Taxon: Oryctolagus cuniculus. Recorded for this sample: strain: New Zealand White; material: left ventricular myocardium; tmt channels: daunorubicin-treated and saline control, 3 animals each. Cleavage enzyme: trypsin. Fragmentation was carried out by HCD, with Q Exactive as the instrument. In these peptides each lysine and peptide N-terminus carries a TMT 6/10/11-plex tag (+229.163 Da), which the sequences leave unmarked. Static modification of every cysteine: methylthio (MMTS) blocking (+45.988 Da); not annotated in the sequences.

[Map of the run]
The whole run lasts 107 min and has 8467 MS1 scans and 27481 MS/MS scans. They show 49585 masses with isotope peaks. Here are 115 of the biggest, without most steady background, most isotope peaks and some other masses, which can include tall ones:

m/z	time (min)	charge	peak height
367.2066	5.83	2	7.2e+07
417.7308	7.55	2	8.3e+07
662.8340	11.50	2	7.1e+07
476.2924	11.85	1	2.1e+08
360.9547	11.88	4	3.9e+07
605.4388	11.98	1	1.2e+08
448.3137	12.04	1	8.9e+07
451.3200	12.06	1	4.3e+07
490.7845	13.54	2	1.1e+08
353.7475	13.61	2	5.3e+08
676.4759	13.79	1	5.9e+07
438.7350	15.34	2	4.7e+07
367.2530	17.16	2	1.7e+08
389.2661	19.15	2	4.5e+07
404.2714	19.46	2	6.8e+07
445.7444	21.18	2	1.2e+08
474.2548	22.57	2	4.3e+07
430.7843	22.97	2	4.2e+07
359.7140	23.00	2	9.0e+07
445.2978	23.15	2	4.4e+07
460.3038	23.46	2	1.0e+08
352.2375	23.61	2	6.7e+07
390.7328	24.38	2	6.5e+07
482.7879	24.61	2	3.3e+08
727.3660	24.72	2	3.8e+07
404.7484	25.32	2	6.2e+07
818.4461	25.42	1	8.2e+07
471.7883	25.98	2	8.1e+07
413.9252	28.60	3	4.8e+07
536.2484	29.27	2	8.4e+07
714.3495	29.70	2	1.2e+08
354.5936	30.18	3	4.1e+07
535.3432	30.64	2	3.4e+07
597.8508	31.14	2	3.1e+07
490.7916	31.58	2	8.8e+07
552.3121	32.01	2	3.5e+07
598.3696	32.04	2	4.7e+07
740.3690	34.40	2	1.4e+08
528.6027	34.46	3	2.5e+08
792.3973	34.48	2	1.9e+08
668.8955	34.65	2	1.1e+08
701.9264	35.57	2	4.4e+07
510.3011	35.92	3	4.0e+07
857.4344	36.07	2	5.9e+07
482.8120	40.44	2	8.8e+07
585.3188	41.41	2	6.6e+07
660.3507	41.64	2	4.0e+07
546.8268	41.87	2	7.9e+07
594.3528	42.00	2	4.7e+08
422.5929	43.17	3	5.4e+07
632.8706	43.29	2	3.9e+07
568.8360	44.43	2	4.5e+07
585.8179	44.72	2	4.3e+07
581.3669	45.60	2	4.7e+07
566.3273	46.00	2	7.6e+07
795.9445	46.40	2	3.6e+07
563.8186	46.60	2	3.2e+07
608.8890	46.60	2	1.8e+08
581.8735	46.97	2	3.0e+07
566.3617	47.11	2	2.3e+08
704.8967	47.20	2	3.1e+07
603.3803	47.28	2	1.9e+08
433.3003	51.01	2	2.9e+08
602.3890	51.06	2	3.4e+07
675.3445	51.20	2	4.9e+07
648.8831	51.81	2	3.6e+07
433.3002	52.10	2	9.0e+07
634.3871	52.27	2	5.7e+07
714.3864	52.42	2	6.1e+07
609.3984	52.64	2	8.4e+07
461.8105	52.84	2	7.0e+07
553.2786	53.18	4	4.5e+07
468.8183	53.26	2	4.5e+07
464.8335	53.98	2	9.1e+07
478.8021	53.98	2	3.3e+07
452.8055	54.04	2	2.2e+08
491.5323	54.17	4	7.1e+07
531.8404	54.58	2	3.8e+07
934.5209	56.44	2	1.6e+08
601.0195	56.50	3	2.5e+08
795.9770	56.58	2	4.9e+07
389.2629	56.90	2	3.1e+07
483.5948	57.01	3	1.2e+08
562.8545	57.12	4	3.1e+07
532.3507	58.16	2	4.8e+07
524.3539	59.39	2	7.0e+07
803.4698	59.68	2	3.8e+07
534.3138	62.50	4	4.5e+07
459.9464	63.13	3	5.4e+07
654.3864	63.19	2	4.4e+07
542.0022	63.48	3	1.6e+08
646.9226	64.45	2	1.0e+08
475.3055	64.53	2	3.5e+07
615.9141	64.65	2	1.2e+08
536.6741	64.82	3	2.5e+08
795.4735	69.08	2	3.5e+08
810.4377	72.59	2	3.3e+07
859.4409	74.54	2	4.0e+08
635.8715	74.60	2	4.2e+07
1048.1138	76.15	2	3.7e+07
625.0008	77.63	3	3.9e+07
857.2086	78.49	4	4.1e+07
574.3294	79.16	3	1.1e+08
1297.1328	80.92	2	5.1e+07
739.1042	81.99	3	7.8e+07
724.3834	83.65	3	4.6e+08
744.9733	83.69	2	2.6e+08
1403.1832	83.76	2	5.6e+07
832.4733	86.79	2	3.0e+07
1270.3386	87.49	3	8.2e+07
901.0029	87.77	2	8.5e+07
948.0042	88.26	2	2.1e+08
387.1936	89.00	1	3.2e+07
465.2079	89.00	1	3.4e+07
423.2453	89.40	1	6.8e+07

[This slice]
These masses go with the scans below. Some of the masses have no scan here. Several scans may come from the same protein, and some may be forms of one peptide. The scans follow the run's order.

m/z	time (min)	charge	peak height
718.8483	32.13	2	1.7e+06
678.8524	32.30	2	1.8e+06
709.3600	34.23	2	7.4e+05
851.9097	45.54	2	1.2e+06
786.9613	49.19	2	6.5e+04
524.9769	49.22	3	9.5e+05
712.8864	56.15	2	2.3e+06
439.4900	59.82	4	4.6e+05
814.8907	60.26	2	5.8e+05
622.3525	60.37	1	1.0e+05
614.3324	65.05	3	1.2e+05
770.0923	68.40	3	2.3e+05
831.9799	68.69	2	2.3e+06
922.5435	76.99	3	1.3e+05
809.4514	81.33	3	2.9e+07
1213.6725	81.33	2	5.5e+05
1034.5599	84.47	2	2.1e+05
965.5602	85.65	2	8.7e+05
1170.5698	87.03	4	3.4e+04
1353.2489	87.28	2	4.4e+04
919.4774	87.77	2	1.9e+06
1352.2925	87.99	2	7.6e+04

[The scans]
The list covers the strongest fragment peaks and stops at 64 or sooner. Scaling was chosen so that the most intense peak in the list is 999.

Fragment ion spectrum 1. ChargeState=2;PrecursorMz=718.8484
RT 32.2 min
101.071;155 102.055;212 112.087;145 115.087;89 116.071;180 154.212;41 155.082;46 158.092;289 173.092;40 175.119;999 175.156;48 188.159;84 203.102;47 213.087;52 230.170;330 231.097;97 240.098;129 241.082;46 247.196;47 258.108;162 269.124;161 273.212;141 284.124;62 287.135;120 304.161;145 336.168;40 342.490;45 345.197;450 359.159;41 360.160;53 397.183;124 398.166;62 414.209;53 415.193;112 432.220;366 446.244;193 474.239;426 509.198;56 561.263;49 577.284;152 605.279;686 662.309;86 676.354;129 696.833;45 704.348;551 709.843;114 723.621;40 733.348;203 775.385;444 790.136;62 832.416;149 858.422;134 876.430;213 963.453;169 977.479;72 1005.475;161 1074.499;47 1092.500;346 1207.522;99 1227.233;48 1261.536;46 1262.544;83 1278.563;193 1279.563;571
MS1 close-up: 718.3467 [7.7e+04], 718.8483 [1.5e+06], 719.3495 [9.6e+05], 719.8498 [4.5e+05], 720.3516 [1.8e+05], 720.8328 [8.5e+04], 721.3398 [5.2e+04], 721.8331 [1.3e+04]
Peptide: DEMVATEQER
Estimated confidence: 0.99
Protein: Sarcoplasmic/endoplasmic reticulum calcium ATPase 2 (ATP2A2, P20647)
Peak labels:
175.119,y1
304.161,y2
432.220,y3
561.263,y4
662.309,y5
733.348,y6
832.416,y7
963.453,y8
1092.500,y9
345.197,b1
474.239,b2
605.279,b3
704.348,b4
775.385,b5
876.430,b6
1005.475,b7
158.092,y1-NH3
287.135,y2-NH3
414.209,y3-H2O
415.193,y3-NH3
858.422,b6-H2O
446.244,a2
577.284,a3
676.354,a4
977.479,a7
709.843,parent-H2O++
155.082,int(AT-H2O)
173.092,int(AT)
203.102,int(TE-CO)
213.087,int(TE-H2O)
231.097,int(TE)
240.098,int(EQ-H2O)
258.108,int(EQ)
359.159,int(TEQ)
360.160,int(EMV)
101.071,imm Q
102.055,imm E
112.087,imm R-NH3
230.170,whole tag

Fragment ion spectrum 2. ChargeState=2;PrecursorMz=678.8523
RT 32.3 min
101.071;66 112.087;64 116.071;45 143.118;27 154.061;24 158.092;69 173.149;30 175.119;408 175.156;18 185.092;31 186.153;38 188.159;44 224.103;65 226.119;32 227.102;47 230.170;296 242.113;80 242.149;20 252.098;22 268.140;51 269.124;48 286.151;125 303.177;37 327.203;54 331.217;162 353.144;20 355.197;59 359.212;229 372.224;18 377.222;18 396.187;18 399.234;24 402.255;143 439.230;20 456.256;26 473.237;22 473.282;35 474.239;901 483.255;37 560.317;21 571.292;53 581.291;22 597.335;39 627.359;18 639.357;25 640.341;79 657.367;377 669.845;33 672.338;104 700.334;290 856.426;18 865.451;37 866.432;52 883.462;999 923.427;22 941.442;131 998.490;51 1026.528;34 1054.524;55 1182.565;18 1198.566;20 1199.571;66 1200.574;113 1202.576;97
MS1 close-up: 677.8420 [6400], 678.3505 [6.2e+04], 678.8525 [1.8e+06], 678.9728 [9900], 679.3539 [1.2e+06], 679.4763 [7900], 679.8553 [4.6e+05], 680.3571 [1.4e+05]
Peptide: EDPEPSGLQR
Estimated confidence: 0.99
Protein: Jupiter microtubule associated homolog 1 (G1TKI8)
Peak labels:
175.119,y1
303.177,y2
473.282,y4
560.317,y5
657.367,y6
883.462,y8
998.490,y9
359.212,b1
474.239,b2
571.292,b3
700.334,b4
941.442,b7
1054.524,b8
158.092,y1-NH3
286.151,y2-NH3
399.234,y3-NH3
456.256,y4-NH3
639.357,y6-H2O
640.341,y6-NH3
865.451,y8-H2O
866.432,y8-NH3
923.427,b7-H2O
331.217,a1
672.338,a4
1026.528,a8
669.845,parent-H2O++
185.092,int(PS)
224.103,int(PSG-H2O)
227.102,int(PE)
242.113,int(PSG)
242.149,int(LQ)
355.197,int(PSGL)
483.255,int(PSGLQ)
581.291,int(PEPSGL)
101.071,imm Q
112.087,imm R-NH3
230.170,whole tag

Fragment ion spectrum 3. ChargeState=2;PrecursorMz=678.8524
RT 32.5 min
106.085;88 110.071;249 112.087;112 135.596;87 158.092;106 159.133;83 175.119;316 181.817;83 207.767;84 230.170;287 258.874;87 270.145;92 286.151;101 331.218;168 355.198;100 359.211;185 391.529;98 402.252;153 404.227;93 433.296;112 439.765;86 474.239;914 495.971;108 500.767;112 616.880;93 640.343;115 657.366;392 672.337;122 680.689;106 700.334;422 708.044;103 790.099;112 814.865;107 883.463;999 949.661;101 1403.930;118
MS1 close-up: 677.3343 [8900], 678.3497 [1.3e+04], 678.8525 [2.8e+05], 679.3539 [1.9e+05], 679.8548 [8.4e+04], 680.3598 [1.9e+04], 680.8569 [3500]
Same precursor as scan 2 and at about the same time. The peaks in common include scan 2's b1, b2, b4, y1, y6 and y8.
Peptide: EDPEPSGLQR
Estimated confidence: 0.90
Protein: Jupiter microtubule associated homolog 1 (G1TKI8)
Peak labels:
175.119,y1
657.366,y6
883.463,y8
359.211,b1
474.239,b2
700.334,b4
158.092,y1-NH3
286.151,y2-NH3
640.343,y6-NH3
331.218,a1
672.337,a4
355.198,int(PSGL)
112.087,imm R-NH3
230.170,whole tag

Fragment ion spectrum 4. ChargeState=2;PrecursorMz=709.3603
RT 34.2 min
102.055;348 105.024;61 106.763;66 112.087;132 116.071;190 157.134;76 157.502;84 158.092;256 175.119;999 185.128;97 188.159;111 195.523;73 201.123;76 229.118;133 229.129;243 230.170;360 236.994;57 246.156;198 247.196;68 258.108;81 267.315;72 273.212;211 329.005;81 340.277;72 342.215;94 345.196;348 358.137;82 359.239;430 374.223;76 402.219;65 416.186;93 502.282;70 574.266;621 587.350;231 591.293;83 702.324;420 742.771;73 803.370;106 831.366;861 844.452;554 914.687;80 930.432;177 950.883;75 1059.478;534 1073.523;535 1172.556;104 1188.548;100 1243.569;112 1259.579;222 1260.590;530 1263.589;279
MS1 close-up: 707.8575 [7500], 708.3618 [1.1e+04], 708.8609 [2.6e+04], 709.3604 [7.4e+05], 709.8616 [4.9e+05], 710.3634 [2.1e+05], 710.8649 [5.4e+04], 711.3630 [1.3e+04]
Peptide: DGGN(+0.98)QEVEIAR
Estimated confidence: 0.99
Protein: cAMP-dependent protein kinase type II-alpha regulatory subunit (PRKAR2A, G1U522)
Peak labels:
175.119,y1
246.156,y2
359.239,y3
587.350,y5
844.452,y7
1073.523,y10
345.196,b1
402.219,b2
574.266,b4
702.324,b5
831.366,b6
930.432,b7
1059.478,b8
1172.556,b9
158.092,y1-NH3
229.129,y2-NH3
342.215,y3-NH3
374.223,a2
803.370,a6
157.134,int(IA-CO)
185.128,int(IA)
201.123,int(EV-CO)
229.118,int(EV)
258.108,int(QE)
358.137,int(GGN(+0.98)Q)
102.055,imm E
112.087,imm R-NH3
230.170,whole tag

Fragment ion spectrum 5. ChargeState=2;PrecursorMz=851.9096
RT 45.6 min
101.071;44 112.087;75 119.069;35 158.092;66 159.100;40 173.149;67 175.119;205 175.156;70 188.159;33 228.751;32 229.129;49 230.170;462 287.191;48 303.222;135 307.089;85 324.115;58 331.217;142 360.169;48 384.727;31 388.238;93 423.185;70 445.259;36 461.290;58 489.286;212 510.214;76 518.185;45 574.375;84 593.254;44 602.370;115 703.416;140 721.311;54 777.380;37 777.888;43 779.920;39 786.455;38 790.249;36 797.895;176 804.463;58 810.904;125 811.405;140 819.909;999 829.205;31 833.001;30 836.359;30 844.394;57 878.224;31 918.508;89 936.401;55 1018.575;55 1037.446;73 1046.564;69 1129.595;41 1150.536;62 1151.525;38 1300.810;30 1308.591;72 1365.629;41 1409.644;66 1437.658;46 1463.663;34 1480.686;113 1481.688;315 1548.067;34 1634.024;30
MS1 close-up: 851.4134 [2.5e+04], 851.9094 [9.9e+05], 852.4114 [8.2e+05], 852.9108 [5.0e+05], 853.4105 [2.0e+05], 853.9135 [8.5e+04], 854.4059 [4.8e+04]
Peptide: TGTLTTNQM(+15.99)SVCR
Estimated confidence: 0.99
Protein: Sarcoplasmic/endoplasmic reticulum calcium ATPase 2 (ATP2A2, P20647)
Peak labels:
175.119,y1
324.115,y2
423.185,y3
510.214,y4
331.217,b1
388.238,b2
489.286,b3
602.370,b4
703.416,b5
804.463,b6
918.508,b7
1046.564,b8
158.092,y1-NH3
307.089,y2-NH3
593.254,y5-CH4SO
721.311,y6-CH4SO
936.401,y8-CH4SO
1037.446,y9-CH4SO
1150.536,y10-CH4SO
786.455,b6-H2O
1129.595,b9-CH4SO
303.222,a1
461.290,a3
574.375,a4
1018.575,a8
819.909,parent-CH4SO++
101.071,imm Q
112.087,imm R-NH3
230.170,whole tag

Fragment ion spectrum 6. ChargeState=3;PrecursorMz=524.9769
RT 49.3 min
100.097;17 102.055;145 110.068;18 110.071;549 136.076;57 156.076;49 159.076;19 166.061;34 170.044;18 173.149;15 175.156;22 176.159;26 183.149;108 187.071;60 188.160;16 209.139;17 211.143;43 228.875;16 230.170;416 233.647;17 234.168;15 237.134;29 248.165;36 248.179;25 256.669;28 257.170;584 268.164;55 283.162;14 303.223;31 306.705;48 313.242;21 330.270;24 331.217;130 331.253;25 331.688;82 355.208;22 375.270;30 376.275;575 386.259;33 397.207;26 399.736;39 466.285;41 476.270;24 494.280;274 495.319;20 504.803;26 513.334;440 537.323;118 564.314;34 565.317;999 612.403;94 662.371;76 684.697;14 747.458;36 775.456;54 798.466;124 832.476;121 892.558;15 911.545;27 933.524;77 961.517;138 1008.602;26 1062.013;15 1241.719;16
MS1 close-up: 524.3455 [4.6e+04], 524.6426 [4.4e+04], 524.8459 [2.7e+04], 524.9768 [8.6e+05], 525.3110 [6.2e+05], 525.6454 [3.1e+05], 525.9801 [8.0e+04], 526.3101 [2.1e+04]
Peptide: TYAPIGEVHK
Estimated confidence: 0.99
Protein: Sarcoplasmic/endoplasmic reticulum calcium ATPase 2 (ATP2A2, P20647)
Peak labels:
376.275,y1
513.334,y2
257.170,y2++
612.403,y3
306.705,y3++
798.466,y5
399.736,y5++
911.545,y6
1008.602,y7
504.803,y7++
331.217,b1
494.280,b2
565.317,b3
662.371,b4
775.456,b5
832.476,b6
961.517,b7
476.270,b2-H2O
303.223,a1
466.285,a2
537.323,a3
747.458,a5
933.524,a7
159.076,int(GE-CO)
183.149,int(PI-CO)
187.071,int(GE)
209.139,int(VH-CO)
211.143,int(PI)
237.134,int(VH)
268.164,int(PIG)
397.207,int(PIGE)
102.055,imm E
110.071,imm H
136.076,imm Y
230.170,whole tag

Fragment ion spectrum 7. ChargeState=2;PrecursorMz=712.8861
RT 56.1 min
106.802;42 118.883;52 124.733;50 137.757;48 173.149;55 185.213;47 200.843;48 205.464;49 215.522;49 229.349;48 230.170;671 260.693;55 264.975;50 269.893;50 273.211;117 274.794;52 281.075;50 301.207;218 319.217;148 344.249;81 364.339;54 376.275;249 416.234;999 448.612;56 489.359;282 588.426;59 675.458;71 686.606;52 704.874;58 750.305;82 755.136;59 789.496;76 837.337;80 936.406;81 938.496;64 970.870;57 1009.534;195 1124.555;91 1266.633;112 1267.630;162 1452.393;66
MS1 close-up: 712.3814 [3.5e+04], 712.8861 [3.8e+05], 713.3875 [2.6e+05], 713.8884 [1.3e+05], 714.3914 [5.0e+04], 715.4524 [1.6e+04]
Peptide: AN(+0.98)ACNSVIK
Estimated confidence: 0.99
Protein: Sarcoplasmic/endoplasmic reticulum calcium ATPase 2 (ATP2A2, P20647)
Peak labels:
376.275,y1
489.359,y2
588.426,y3
675.458,y4
789.496,y5
938.496,y6
1009.534,y7
1124.555,y8
301.207,b1
416.234,b2
750.305,b5
837.337,b6
936.406,b7
273.211,a1
230.170,whole tag

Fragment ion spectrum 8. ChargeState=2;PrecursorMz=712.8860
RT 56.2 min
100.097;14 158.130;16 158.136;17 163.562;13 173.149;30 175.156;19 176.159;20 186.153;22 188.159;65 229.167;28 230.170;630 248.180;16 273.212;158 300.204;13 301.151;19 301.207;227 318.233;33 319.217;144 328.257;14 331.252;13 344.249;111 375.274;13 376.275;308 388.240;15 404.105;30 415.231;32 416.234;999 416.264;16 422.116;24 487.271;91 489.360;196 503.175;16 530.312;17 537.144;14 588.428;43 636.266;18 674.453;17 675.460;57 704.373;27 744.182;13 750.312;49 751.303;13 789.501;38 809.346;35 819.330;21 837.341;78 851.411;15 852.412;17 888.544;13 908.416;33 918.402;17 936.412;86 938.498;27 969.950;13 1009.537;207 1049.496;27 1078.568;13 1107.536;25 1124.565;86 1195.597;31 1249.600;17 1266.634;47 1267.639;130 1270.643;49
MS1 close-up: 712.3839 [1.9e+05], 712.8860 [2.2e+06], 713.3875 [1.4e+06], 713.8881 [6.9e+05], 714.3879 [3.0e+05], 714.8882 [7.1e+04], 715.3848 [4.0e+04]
The same precursor as scan 7 and at about the same time. The peaks in common include scan 7's y1, y2, y3, y4, y5, y6, y7 and y8.
Peptide: AN(+0.98)ACNSVIK
Estimated confidence: 0.99
Protein: Sarcoplasmic/endoplasmic reticulum calcium ATPase 2 (ATP2A2, P20647)
Peak labels:
376.275,y1
489.360,y2
588.428,y3
675.460,y4
789.501,y5
938.498,y6
1009.537,y7
1124.565,y8
301.207,b1
416.234,b2
487.271,b3
636.266,b4
750.312,b5
837.341,b6
936.412,b7
1049.496,b8
1107.536,y8-NH3
819.330,b6-H2O
918.402,b7-H2O
273.212,a1
388.240,a2
809.346,a6
908.416,a7
704.373,parent-NH3++
301.151,int(NSV)
422.116,int(ACNS)
230.170,whole tag

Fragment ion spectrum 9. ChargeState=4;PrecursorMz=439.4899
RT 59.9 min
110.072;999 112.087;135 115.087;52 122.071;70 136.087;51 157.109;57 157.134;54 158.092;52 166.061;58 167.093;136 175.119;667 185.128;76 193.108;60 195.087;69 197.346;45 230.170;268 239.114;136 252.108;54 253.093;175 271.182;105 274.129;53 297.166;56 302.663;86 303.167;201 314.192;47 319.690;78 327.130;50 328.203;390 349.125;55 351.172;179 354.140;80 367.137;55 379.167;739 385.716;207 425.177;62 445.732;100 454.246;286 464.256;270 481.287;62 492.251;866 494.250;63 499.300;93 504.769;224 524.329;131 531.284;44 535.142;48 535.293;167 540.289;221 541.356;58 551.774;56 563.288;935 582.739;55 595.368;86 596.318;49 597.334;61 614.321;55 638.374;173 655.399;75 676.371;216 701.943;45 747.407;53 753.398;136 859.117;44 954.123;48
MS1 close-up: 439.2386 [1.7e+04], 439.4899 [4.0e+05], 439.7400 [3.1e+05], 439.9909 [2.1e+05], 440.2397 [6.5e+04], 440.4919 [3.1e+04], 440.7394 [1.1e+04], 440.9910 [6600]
Peptide: CLALATHDNPLRR
Estimated confidence: 0.99
Protein: Sarcoplasmic/endoplasmic reticulum calcium ATPase 2 (ATP2A2, P20647)
Peak labels:
175.119,y1
541.356,y4
271.182,y4++
655.399,y5
328.203,y5++
385.716,y6++
454.246,y7++
303.167,y7+++
504.769,y8++
540.289,y9++
379.167,b1
492.251,b2
563.288,b3
676.371,b4
747.407,b5
157.109,y1-H2O
158.092,y1-NH3
314.192,y2-NH3
524.329,y4-NH3
638.374,y5-NH3
319.690,y5-NH3++
753.398,y6-NH3
445.732,y7-NH3++
531.284,y9-H2O++
351.172,a1
464.256,a2
535.293,a3
157.134,int(LA-CO)
185.128,int(LA)
239.114,int(TH)
253.093,int(HD)
327.130,int(DNP)
354.140,int(THD)
367.137,int(HDN)
425.177,int(ATHD)
481.287,int(NPLR)
110.072,imm H
112.087,imm R-NH3
230.170,whole tag

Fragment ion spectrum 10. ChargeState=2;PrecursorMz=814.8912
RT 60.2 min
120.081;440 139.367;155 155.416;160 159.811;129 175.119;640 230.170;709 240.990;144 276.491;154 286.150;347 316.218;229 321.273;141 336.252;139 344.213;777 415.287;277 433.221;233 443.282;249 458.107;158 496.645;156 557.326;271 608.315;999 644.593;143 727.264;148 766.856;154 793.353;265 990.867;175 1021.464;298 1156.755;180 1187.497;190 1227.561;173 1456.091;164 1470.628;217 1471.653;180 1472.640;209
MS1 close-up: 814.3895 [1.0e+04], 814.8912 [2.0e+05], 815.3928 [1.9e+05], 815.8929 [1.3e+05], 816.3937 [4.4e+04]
Peptide: NVNCSIDASFQR
Estimated confidence: 0.99
Protein: Hydroxymethylglutaryl-CoA lyase, mitochondrial (GALE, G1T5X6)
Peak labels:
175.119,y1
608.315,y5
344.213,b1
443.282,b2
557.326,b3
793.353,b5
1021.464,b7
286.150,y2-NH3
433.221,y3-NH3
316.218,a1
415.287,a2
120.081,imm F
230.170,whole tag

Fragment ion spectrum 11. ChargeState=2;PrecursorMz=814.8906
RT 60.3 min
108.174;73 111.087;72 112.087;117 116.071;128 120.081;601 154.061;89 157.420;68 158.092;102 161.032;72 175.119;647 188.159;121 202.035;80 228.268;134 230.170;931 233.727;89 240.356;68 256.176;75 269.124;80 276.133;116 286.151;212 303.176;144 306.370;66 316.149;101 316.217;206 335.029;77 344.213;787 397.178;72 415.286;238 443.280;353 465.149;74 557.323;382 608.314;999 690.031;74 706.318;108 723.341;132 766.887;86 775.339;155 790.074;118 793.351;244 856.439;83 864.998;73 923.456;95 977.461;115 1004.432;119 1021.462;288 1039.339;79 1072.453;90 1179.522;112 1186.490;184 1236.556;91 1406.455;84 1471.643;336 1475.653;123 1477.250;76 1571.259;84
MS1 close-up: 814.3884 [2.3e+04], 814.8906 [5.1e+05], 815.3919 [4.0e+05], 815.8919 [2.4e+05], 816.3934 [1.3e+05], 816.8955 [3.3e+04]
The same precursor as scan 10 and at about the same time. Recurring here: scan 10's b1, b2, b3, b5, b7, y1 and y5.
Peptide: NVNCSIDASFQR
Estimated confidence: 0.99
Protein: Hydroxymethylglutaryl-CoA lyase, mitochondrial (GALE, G1T5X6)
Peak labels:
175.119,y1
303.176,y2
608.314,y5
723.341,y6
923.456,y8
1072.453,y9
1186.490,y10
344.213,b1
443.280,b2
557.323,b3
706.318,b4
793.351,b5
1021.462,b7
1179.522,b9
158.092,y1-NH3
286.151,y2-NH3
775.339,b5-H2O
1004.432,b7-NH3
316.217,a1
415.286,a2
276.133,int(FQ)
316.149,int(SID)
465.149,int(CSID)
112.087,imm R-NH3
120.081,imm F
230.170,whole tag

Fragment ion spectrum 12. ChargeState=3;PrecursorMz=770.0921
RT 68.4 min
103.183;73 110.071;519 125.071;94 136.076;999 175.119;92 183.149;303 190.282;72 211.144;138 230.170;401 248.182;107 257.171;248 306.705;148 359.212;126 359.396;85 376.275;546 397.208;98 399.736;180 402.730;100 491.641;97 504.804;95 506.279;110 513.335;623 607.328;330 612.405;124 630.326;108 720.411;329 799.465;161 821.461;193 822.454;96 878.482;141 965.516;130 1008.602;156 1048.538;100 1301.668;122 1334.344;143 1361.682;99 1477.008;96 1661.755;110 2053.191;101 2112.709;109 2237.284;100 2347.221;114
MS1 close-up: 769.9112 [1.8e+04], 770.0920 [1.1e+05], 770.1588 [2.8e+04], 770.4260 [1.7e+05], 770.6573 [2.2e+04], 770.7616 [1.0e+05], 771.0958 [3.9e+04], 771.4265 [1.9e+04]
Compared with scan 6, the neutral mass is about 735.35 Da heavier. The peaks in common include scan 6's y1, y2, y2++, y3, y3++, y5++, y7 and y7++.
Peptide: EFTITGSTYAPIGEVHK
Estimated confidence: 0.99
Protein: Sarcoplasmic/endoplasmic reticulum calcium ATPase 2 (ATP2A2, P20647)
Peak labels:
376.275,y1
513.335,y2
257.171,y2++
612.405,y3
306.705,y3++
399.736,y5++
1008.602,y7
504.804,y7++
359.212,b1
506.279,b2
607.328,b3
720.411,b4
821.461,b5
878.482,b6
965.516,b7
183.149,int(PI-CO)
211.144,int(PI)
397.208,int(PIGE)
110.071,imm H
136.076,imm Y
230.170,whole tag

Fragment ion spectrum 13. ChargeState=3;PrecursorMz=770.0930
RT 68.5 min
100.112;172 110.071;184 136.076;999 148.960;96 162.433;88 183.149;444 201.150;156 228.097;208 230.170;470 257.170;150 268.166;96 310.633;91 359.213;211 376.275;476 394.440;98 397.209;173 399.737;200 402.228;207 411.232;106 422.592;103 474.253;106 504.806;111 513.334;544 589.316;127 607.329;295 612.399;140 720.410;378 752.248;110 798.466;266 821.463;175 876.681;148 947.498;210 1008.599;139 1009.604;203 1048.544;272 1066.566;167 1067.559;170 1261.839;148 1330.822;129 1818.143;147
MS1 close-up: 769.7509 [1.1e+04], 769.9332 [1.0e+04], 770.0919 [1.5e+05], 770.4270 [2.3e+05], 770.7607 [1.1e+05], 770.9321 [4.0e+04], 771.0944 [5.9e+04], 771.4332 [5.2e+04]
The same precursor as scan 12 and at about the same time. Shared peaks include that scan's b5, y1, y2, y2++, y3, y5++, y7 and y7++.
Peptide: EFTITGSTYAPIGEVHK
Estimated confidence: 0.99
Protein: Sarcoplasmic/endoplasmic reticulum calcium ATPase 2 (ATP2A2, P20647)
Peak labels:
376.275,y1
513.334,y2
257.170,y2++
612.399,y3
798.466,y5
399.737,y5++
1008.599,y7
504.806,y7++
359.213,b1
607.329,b3
720.410,b4
821.463,b5
1066.566,b8
589.316,b3-H2O
947.498,b7-H2O
1048.544,b8-H2O
268.166,int(PIG)
397.209,int(PIGE)
110.071,imm H
136.076,imm Y
230.170,whole tag

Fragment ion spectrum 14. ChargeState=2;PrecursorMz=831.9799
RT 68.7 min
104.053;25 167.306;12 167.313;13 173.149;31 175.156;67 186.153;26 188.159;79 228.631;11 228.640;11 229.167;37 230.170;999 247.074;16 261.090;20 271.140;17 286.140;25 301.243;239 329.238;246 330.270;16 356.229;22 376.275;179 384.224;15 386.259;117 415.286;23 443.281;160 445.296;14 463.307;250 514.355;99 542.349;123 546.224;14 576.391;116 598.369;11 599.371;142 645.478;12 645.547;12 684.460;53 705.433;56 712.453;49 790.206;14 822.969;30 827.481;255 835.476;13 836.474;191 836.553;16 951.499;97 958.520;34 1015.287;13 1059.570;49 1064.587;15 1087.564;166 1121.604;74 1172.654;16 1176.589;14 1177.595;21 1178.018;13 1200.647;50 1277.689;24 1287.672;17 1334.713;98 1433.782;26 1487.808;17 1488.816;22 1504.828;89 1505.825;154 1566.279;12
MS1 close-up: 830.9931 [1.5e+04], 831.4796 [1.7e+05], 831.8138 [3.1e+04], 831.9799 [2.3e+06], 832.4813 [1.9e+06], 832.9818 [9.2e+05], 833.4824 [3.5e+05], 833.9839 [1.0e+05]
Peptide: VGGVGIDMEISK
Estimated confidence: 0.99
Protein: Dihydrolipoyl dehydrogenase (G1T7V5)
Peak labels:
376.275,y1
463.307,y2
576.391,y3
705.433,y4
836.474,y5
951.499,y6
1064.587,y7
1121.604,y8
1277.689,y10
1334.713,y11
329.238,b1
386.259,b2
443.281,b3
542.349,b4
599.371,b5
712.453,b6
827.481,b7
958.520,b8
1087.564,b9
1200.647,b10
1287.672,b11
445.296,y2-H2O
301.243,a1
415.286,a3
514.355,a4
684.460,a6
1059.570,a9
1172.654,a10
822.969,parent-H2O++
247.074,int(DM)
261.090,int(ME)
271.140,int(GGVG)
286.140,int(GID)
104.053,imm M
230.170,whole tag

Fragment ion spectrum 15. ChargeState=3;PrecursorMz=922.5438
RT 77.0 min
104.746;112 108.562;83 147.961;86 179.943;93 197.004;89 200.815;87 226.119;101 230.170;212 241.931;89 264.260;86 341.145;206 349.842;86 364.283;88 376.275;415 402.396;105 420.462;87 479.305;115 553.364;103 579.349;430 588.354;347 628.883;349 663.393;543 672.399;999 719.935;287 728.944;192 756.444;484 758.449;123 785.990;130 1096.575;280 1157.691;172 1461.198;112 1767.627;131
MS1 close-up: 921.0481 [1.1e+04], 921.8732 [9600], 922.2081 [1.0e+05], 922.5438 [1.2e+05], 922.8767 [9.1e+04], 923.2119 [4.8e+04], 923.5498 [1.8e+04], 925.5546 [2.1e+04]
Peptide: KQELAEVSLLVPQDPAPDK isolated at M+1
Estimated confidence: 0.99
Protein: Transforming acidic coiled-coil containing protein 2 (G1U8F7)
Peak labels:
376.275,y1
588.354,y3
756.444,y5
1096.575,y8
479.305,b4++
1157.691,b6
579.349,b6++
628.883,b7++
672.399,b8++
728.944,b9++
663.393,b8-H2O++
719.935,b9-H2O++
226.119,int(PQ)
341.145,int(PQD)
230.170,whole tag

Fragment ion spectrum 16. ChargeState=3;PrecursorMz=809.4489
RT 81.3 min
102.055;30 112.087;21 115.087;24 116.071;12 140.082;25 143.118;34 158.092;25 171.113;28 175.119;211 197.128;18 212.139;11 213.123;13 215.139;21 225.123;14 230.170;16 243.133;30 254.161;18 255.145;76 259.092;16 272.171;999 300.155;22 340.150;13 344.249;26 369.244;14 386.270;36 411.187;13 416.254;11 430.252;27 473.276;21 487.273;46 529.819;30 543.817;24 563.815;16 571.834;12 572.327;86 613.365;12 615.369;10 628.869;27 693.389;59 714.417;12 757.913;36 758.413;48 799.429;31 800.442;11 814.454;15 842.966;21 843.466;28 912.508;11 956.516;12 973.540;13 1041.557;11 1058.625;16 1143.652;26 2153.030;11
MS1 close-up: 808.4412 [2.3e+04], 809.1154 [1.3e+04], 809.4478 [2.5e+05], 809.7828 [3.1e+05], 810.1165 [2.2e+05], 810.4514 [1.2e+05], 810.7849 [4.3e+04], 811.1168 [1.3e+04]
Peptide: RPFTQNLGLEELGIELDPR
Estimated confidence: 0.99
Protein: Dihydrolipoyl dehydrogenase (G1T7V5)
Peak labels:
175.119,y1
272.171,y2
799.429,y7
912.508,y8
1041.557,y9
386.270,b1
430.252,b5++
973.540,b6
487.273,b6++
543.817,b7++
1143.652,b8
572.327,b8++
628.869,b9++
693.389,b10++
757.913,b11++
814.454,b12++
842.966,b13++
158.092,y1-NH3
254.161,y2-H2O
255.145,y2-NH3
613.365,b3-NH3
714.417,b4-NH3
956.516,b6-NH3
563.815,b8-NH3++
143.118,int(LG-CO)
171.113,int(LG)
215.139,int(LE-CO)
225.123,int(LE-H2O)
243.133,int(LE)
259.092,int(EE)
300.155,int(GLE)
102.055,imm E
112.087,imm R-NH3
230.170,whole tag
758.413,b11++ iso1
843.466,b13++ iso1

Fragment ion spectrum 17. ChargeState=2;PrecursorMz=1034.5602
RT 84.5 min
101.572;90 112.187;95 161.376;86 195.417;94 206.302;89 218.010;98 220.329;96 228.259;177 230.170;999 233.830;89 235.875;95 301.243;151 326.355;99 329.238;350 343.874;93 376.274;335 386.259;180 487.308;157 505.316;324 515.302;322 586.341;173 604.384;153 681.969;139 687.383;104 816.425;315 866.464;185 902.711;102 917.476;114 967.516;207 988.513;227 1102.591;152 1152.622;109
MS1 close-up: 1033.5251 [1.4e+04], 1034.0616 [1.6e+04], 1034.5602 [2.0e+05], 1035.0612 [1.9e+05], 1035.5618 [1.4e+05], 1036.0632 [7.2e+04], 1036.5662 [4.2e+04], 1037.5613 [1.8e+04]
Peptide: VGEATETALTCLVEK
Estimated confidence: 0.99
Protein: Sarcoplasmic/endoplasmic reticulum calcium ATPase 2 (ATP2A2, P20647)
Peak labels:
376.274,y1
505.316,y2
604.384,y3
866.464,y5
967.516,y6
329.238,b1
386.259,b2
515.302,b3
586.341,b4
687.383,b5
816.425,b6
917.476,b7
988.513,b8
301.243,a1
487.308,a3
230.170,whole tag

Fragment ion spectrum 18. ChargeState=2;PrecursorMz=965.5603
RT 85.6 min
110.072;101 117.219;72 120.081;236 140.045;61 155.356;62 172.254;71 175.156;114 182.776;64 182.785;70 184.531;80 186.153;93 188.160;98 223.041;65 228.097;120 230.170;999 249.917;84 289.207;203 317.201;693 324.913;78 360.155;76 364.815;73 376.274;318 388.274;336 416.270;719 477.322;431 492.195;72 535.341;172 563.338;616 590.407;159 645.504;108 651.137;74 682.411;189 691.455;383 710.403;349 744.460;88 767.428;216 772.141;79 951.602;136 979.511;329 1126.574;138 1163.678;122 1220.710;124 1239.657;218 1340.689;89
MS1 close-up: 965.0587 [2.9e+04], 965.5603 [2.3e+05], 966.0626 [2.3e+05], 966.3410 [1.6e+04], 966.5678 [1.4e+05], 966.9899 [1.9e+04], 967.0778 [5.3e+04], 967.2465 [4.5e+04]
Peptide: SVFFGPDFITITK
Estimated confidence: 0.99
Protein: NFU1 iron-sulfur cluster scaffold homolog, mitochondrial (NFU1, G1SXF1)
Peak labels:
376.274,y1
477.322,y2
590.407,y3
691.455,y4
951.602,y6
1163.678,y8
1220.710,y9
317.201,b1
416.270,b2
563.338,b3
710.403,b4
767.428,b5
979.511,b7
1126.574,b8
1239.657,b9
1340.689,b10
289.207,a1
388.274,a2
535.341,a3
682.411,a4
360.155,int(PDF)
120.081,imm F
230.170,whole tag

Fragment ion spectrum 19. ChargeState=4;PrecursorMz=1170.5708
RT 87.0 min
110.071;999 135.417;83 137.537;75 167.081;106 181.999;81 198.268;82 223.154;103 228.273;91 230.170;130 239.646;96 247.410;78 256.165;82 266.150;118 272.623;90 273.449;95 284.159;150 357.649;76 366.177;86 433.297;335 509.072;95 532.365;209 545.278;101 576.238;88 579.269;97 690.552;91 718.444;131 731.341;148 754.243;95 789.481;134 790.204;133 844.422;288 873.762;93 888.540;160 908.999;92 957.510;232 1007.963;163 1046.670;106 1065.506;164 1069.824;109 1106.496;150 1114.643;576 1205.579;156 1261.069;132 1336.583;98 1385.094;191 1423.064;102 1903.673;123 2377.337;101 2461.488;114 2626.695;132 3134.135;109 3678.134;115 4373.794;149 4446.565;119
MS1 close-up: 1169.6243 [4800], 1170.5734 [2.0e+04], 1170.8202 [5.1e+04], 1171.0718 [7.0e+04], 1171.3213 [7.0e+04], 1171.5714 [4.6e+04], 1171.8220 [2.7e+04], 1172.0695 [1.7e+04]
Peptide: AEDEGILCVEGMAGGAVHIDYNCVPSVIYTHPEVAWVGK
Estimated confidence: 0.90
Protein: Dihydrolipoyl dehydrogenase (G1T7V5)
Peak labels:
433.297,y2
532.365,y3
718.444,y4
789.481,y5
1114.643,y8
545.278,b3
731.341,b5
844.422,b6
957.510,b7
1106.496,b8
1205.579,b9
1007.963,b18++
266.150,int(VPS-H2O)
284.159,int(VPS)
366.177,int(HID)
110.071,imm H
230.170,whole tag

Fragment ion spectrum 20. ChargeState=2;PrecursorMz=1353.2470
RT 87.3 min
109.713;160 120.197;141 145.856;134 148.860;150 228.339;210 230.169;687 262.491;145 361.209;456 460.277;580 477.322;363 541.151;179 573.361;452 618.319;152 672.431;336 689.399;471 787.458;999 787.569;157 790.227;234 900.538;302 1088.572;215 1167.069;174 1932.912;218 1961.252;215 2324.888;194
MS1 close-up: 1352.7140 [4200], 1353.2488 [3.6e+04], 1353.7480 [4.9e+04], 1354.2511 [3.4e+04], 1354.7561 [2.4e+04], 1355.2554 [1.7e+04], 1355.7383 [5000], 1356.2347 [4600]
Peptide: MVLVDLPGVISTVTSGM(+15.99)APDTK
Estimated confidence: 0.90
Protein: Dynamin-like GTPase OPA1, mitochondrial (OPA1, A0A5F9CDY7)
Peak labels:
477.322,y2
689.399,y4
361.209,b1
460.277,b2
573.361,b3
672.431,b4
787.458,b5
900.538,b6
1088.572,y9-CH4SO
230.169,whole tag

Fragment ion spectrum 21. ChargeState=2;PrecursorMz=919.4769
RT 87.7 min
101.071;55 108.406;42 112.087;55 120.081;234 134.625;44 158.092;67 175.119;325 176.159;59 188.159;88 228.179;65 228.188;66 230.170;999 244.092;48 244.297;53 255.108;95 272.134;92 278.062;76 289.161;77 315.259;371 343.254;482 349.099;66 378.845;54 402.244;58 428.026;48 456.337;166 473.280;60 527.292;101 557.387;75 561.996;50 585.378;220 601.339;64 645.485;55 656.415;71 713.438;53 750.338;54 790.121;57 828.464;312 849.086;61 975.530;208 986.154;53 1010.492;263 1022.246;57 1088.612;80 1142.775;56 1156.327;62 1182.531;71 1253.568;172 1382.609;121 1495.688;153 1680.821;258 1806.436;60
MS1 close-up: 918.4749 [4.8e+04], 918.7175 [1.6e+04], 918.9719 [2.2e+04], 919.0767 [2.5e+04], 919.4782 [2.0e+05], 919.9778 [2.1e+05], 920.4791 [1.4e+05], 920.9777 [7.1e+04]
Peptide: LLEAGDFICQALNR
Estimated confidence: 0.99
Protein: Hydroxymethylglutaryl-CoA lyase, mitochondrial (GALE, G1T5X6)
Peak labels:
175.119,y1
289.161,y2
402.244,y3
473.280,y4
601.339,y5
750.338,y6
1010.492,y8
1182.531,y10
1253.568,y11
1382.609,y12
1495.688,y13
343.254,b1
456.337,b2
585.378,b3
656.415,b4
713.438,b5
828.464,b6
975.530,b7
1088.612,b8
158.092,y1-NH3
272.134,y2-NH3
315.259,a1
557.387,a3
244.092,int(AGD)
278.062,int(CQ)
349.099,int(CQA)
101.071,imm Q
112.087,imm R-NH3
120.081,imm F
230.170,whole tag

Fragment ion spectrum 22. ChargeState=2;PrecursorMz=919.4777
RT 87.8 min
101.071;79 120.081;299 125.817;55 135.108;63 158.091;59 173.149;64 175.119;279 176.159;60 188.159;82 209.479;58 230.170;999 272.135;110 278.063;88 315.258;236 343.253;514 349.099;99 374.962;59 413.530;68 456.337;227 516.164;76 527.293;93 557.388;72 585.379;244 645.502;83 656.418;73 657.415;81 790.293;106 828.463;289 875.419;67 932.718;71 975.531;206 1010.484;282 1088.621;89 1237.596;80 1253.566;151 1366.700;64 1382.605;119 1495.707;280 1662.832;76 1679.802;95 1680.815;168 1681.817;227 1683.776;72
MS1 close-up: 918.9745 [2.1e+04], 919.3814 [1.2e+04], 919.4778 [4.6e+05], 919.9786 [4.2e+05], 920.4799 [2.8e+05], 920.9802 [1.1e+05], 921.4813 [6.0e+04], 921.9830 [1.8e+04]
Same precursor as scan 21 and at about the same time. Shared peaks include scan 21's b6, b7, b8, y1, y8, y11, y12 and y13.
Peptide: LLEAGDFICQALNR
Estimated confidence: 0.99
Protein: Hydroxymethylglutaryl-CoA lyase, mitochondrial (GALE, G1T5X6)
Peak labels:
175.119,y1
1010.484,y8
1253.566,y11
1382.605,y12
1495.707,y13
343.253,b1
456.337,b2
585.379,b3
656.418,b4
828.463,b6
975.531,b7
1088.621,b8
1237.596,b9
158.091,y1-NH3
272.135,y2-NH3
315.258,a1
557.388,a3
278.063,int(CQ)
349.099,int(CQA)
101.071,imm Q
120.081,imm F
230.170,whole tag

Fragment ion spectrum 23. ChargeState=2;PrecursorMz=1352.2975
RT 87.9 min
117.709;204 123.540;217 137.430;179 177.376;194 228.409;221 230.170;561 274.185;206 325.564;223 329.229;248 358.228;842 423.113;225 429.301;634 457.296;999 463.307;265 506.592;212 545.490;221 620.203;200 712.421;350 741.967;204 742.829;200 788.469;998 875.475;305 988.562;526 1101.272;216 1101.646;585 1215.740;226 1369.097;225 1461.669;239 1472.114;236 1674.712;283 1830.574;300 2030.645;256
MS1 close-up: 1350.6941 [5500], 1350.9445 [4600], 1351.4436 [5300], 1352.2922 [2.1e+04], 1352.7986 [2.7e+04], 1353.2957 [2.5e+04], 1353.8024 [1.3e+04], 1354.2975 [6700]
Peptide: AGVPASYLLIPAASYVLPEVSK
Estimated confidence: 0.90
Protein: Translation initiation factor eIF2B subunit delta (EIF2B4, P41111)
Peak labels:
463.307,y2
788.469,y5
358.228,b2
457.296,b3
712.421,b6
875.475,b7
988.562,b8
1101.646,b9
429.301,a3
230.170,whole tag

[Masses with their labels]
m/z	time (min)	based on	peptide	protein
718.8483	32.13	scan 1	DEMVATEQER	ATP2A2
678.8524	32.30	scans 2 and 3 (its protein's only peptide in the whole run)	EDPEPSGLQR	Jupiter microtubule associated homolog 1 (G1TKI8) (rests on one peptide)
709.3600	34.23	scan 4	DGGN(+0.98)QEVEIAR	PRKAR2A
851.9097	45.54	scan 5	TGTLTTNQM(+15.99)SVCR	ATP2A2
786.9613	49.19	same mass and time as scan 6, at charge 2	TYAPIGEVHK	ATP2A2
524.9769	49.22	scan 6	TYAPIGEVHK	ATP2A2
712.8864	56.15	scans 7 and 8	AN(+0.98)ACNSVIK	ATP2A2
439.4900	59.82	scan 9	CLALATHDNPLRR	ATP2A2
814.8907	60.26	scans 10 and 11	NVNCSIDASFQR	GALE
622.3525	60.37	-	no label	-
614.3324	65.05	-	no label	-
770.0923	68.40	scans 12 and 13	EFTITGSTYAPIGEVHK	ATP2A2
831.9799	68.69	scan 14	VGGVGIDMEISK	Dihydrolipoyl dehydrogenase (G1T7V5)
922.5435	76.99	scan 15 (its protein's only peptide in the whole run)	KQELAEVSLLVPQDPAPDK isolated at M+1	Transforming acidic coiled-coil containing protein 2 (G1U8F7) (rests on one peptide)
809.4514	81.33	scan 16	RPFTQNLGLEELGIELDPR	Dihydrolipoyl dehydrogenase (G1T7V5)
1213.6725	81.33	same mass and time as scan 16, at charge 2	RPFTQNLGLEELGIELDPR	Dihydrolipoyl dehydrogenase (G1T7V5)
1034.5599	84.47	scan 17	VGEATETALTCLVEK	ATP2A2
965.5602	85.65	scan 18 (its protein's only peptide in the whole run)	SVFFGPDFITITK	NFU1 (rests on one peptide)
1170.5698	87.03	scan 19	AEDEGILCVEGMAGGAVHIDYNCVPSVIYTHPEVAWVGK	Dihydrolipoyl dehydrogenase (G1T7V5)
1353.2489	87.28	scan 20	MVLVDLPGVISTVTSGM(+15.99)APDTK	OPA1
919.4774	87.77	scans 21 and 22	LLEAGDFICQALNR	GALE
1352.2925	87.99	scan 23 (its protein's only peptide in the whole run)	AGVPASYLLIPAASYVLPEVSK	EIF2B4 (rests on one peptide)

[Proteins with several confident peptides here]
- Scans 1, 5, 6, 7, 8, 9, 12, 13 and 17: 7 peptides of Sarcoplasmic/endoplasmic reticulum calcium ATPase 2 (ATP2A2, P20647). These scans cover residues 237-246, 353-365, 381-397, 437-451, 468-476 and 560-572 of its 1042 residues.
- Scans 10, 11, 21 and 22: 2 peptides of Hydroxymethylglutaryl-CoA lyase, mitochondrial (GALE, G1T5X6). These scans cover residues 139-150 and 300-313 of its 326 residues.
- Scans 14, 16 and 19: 3 peptides of Dihydrolipoyl dehydrogenase (G1T7V5). These scans cover residues 235-246, 303-321 and 353-391 of its 496 residues.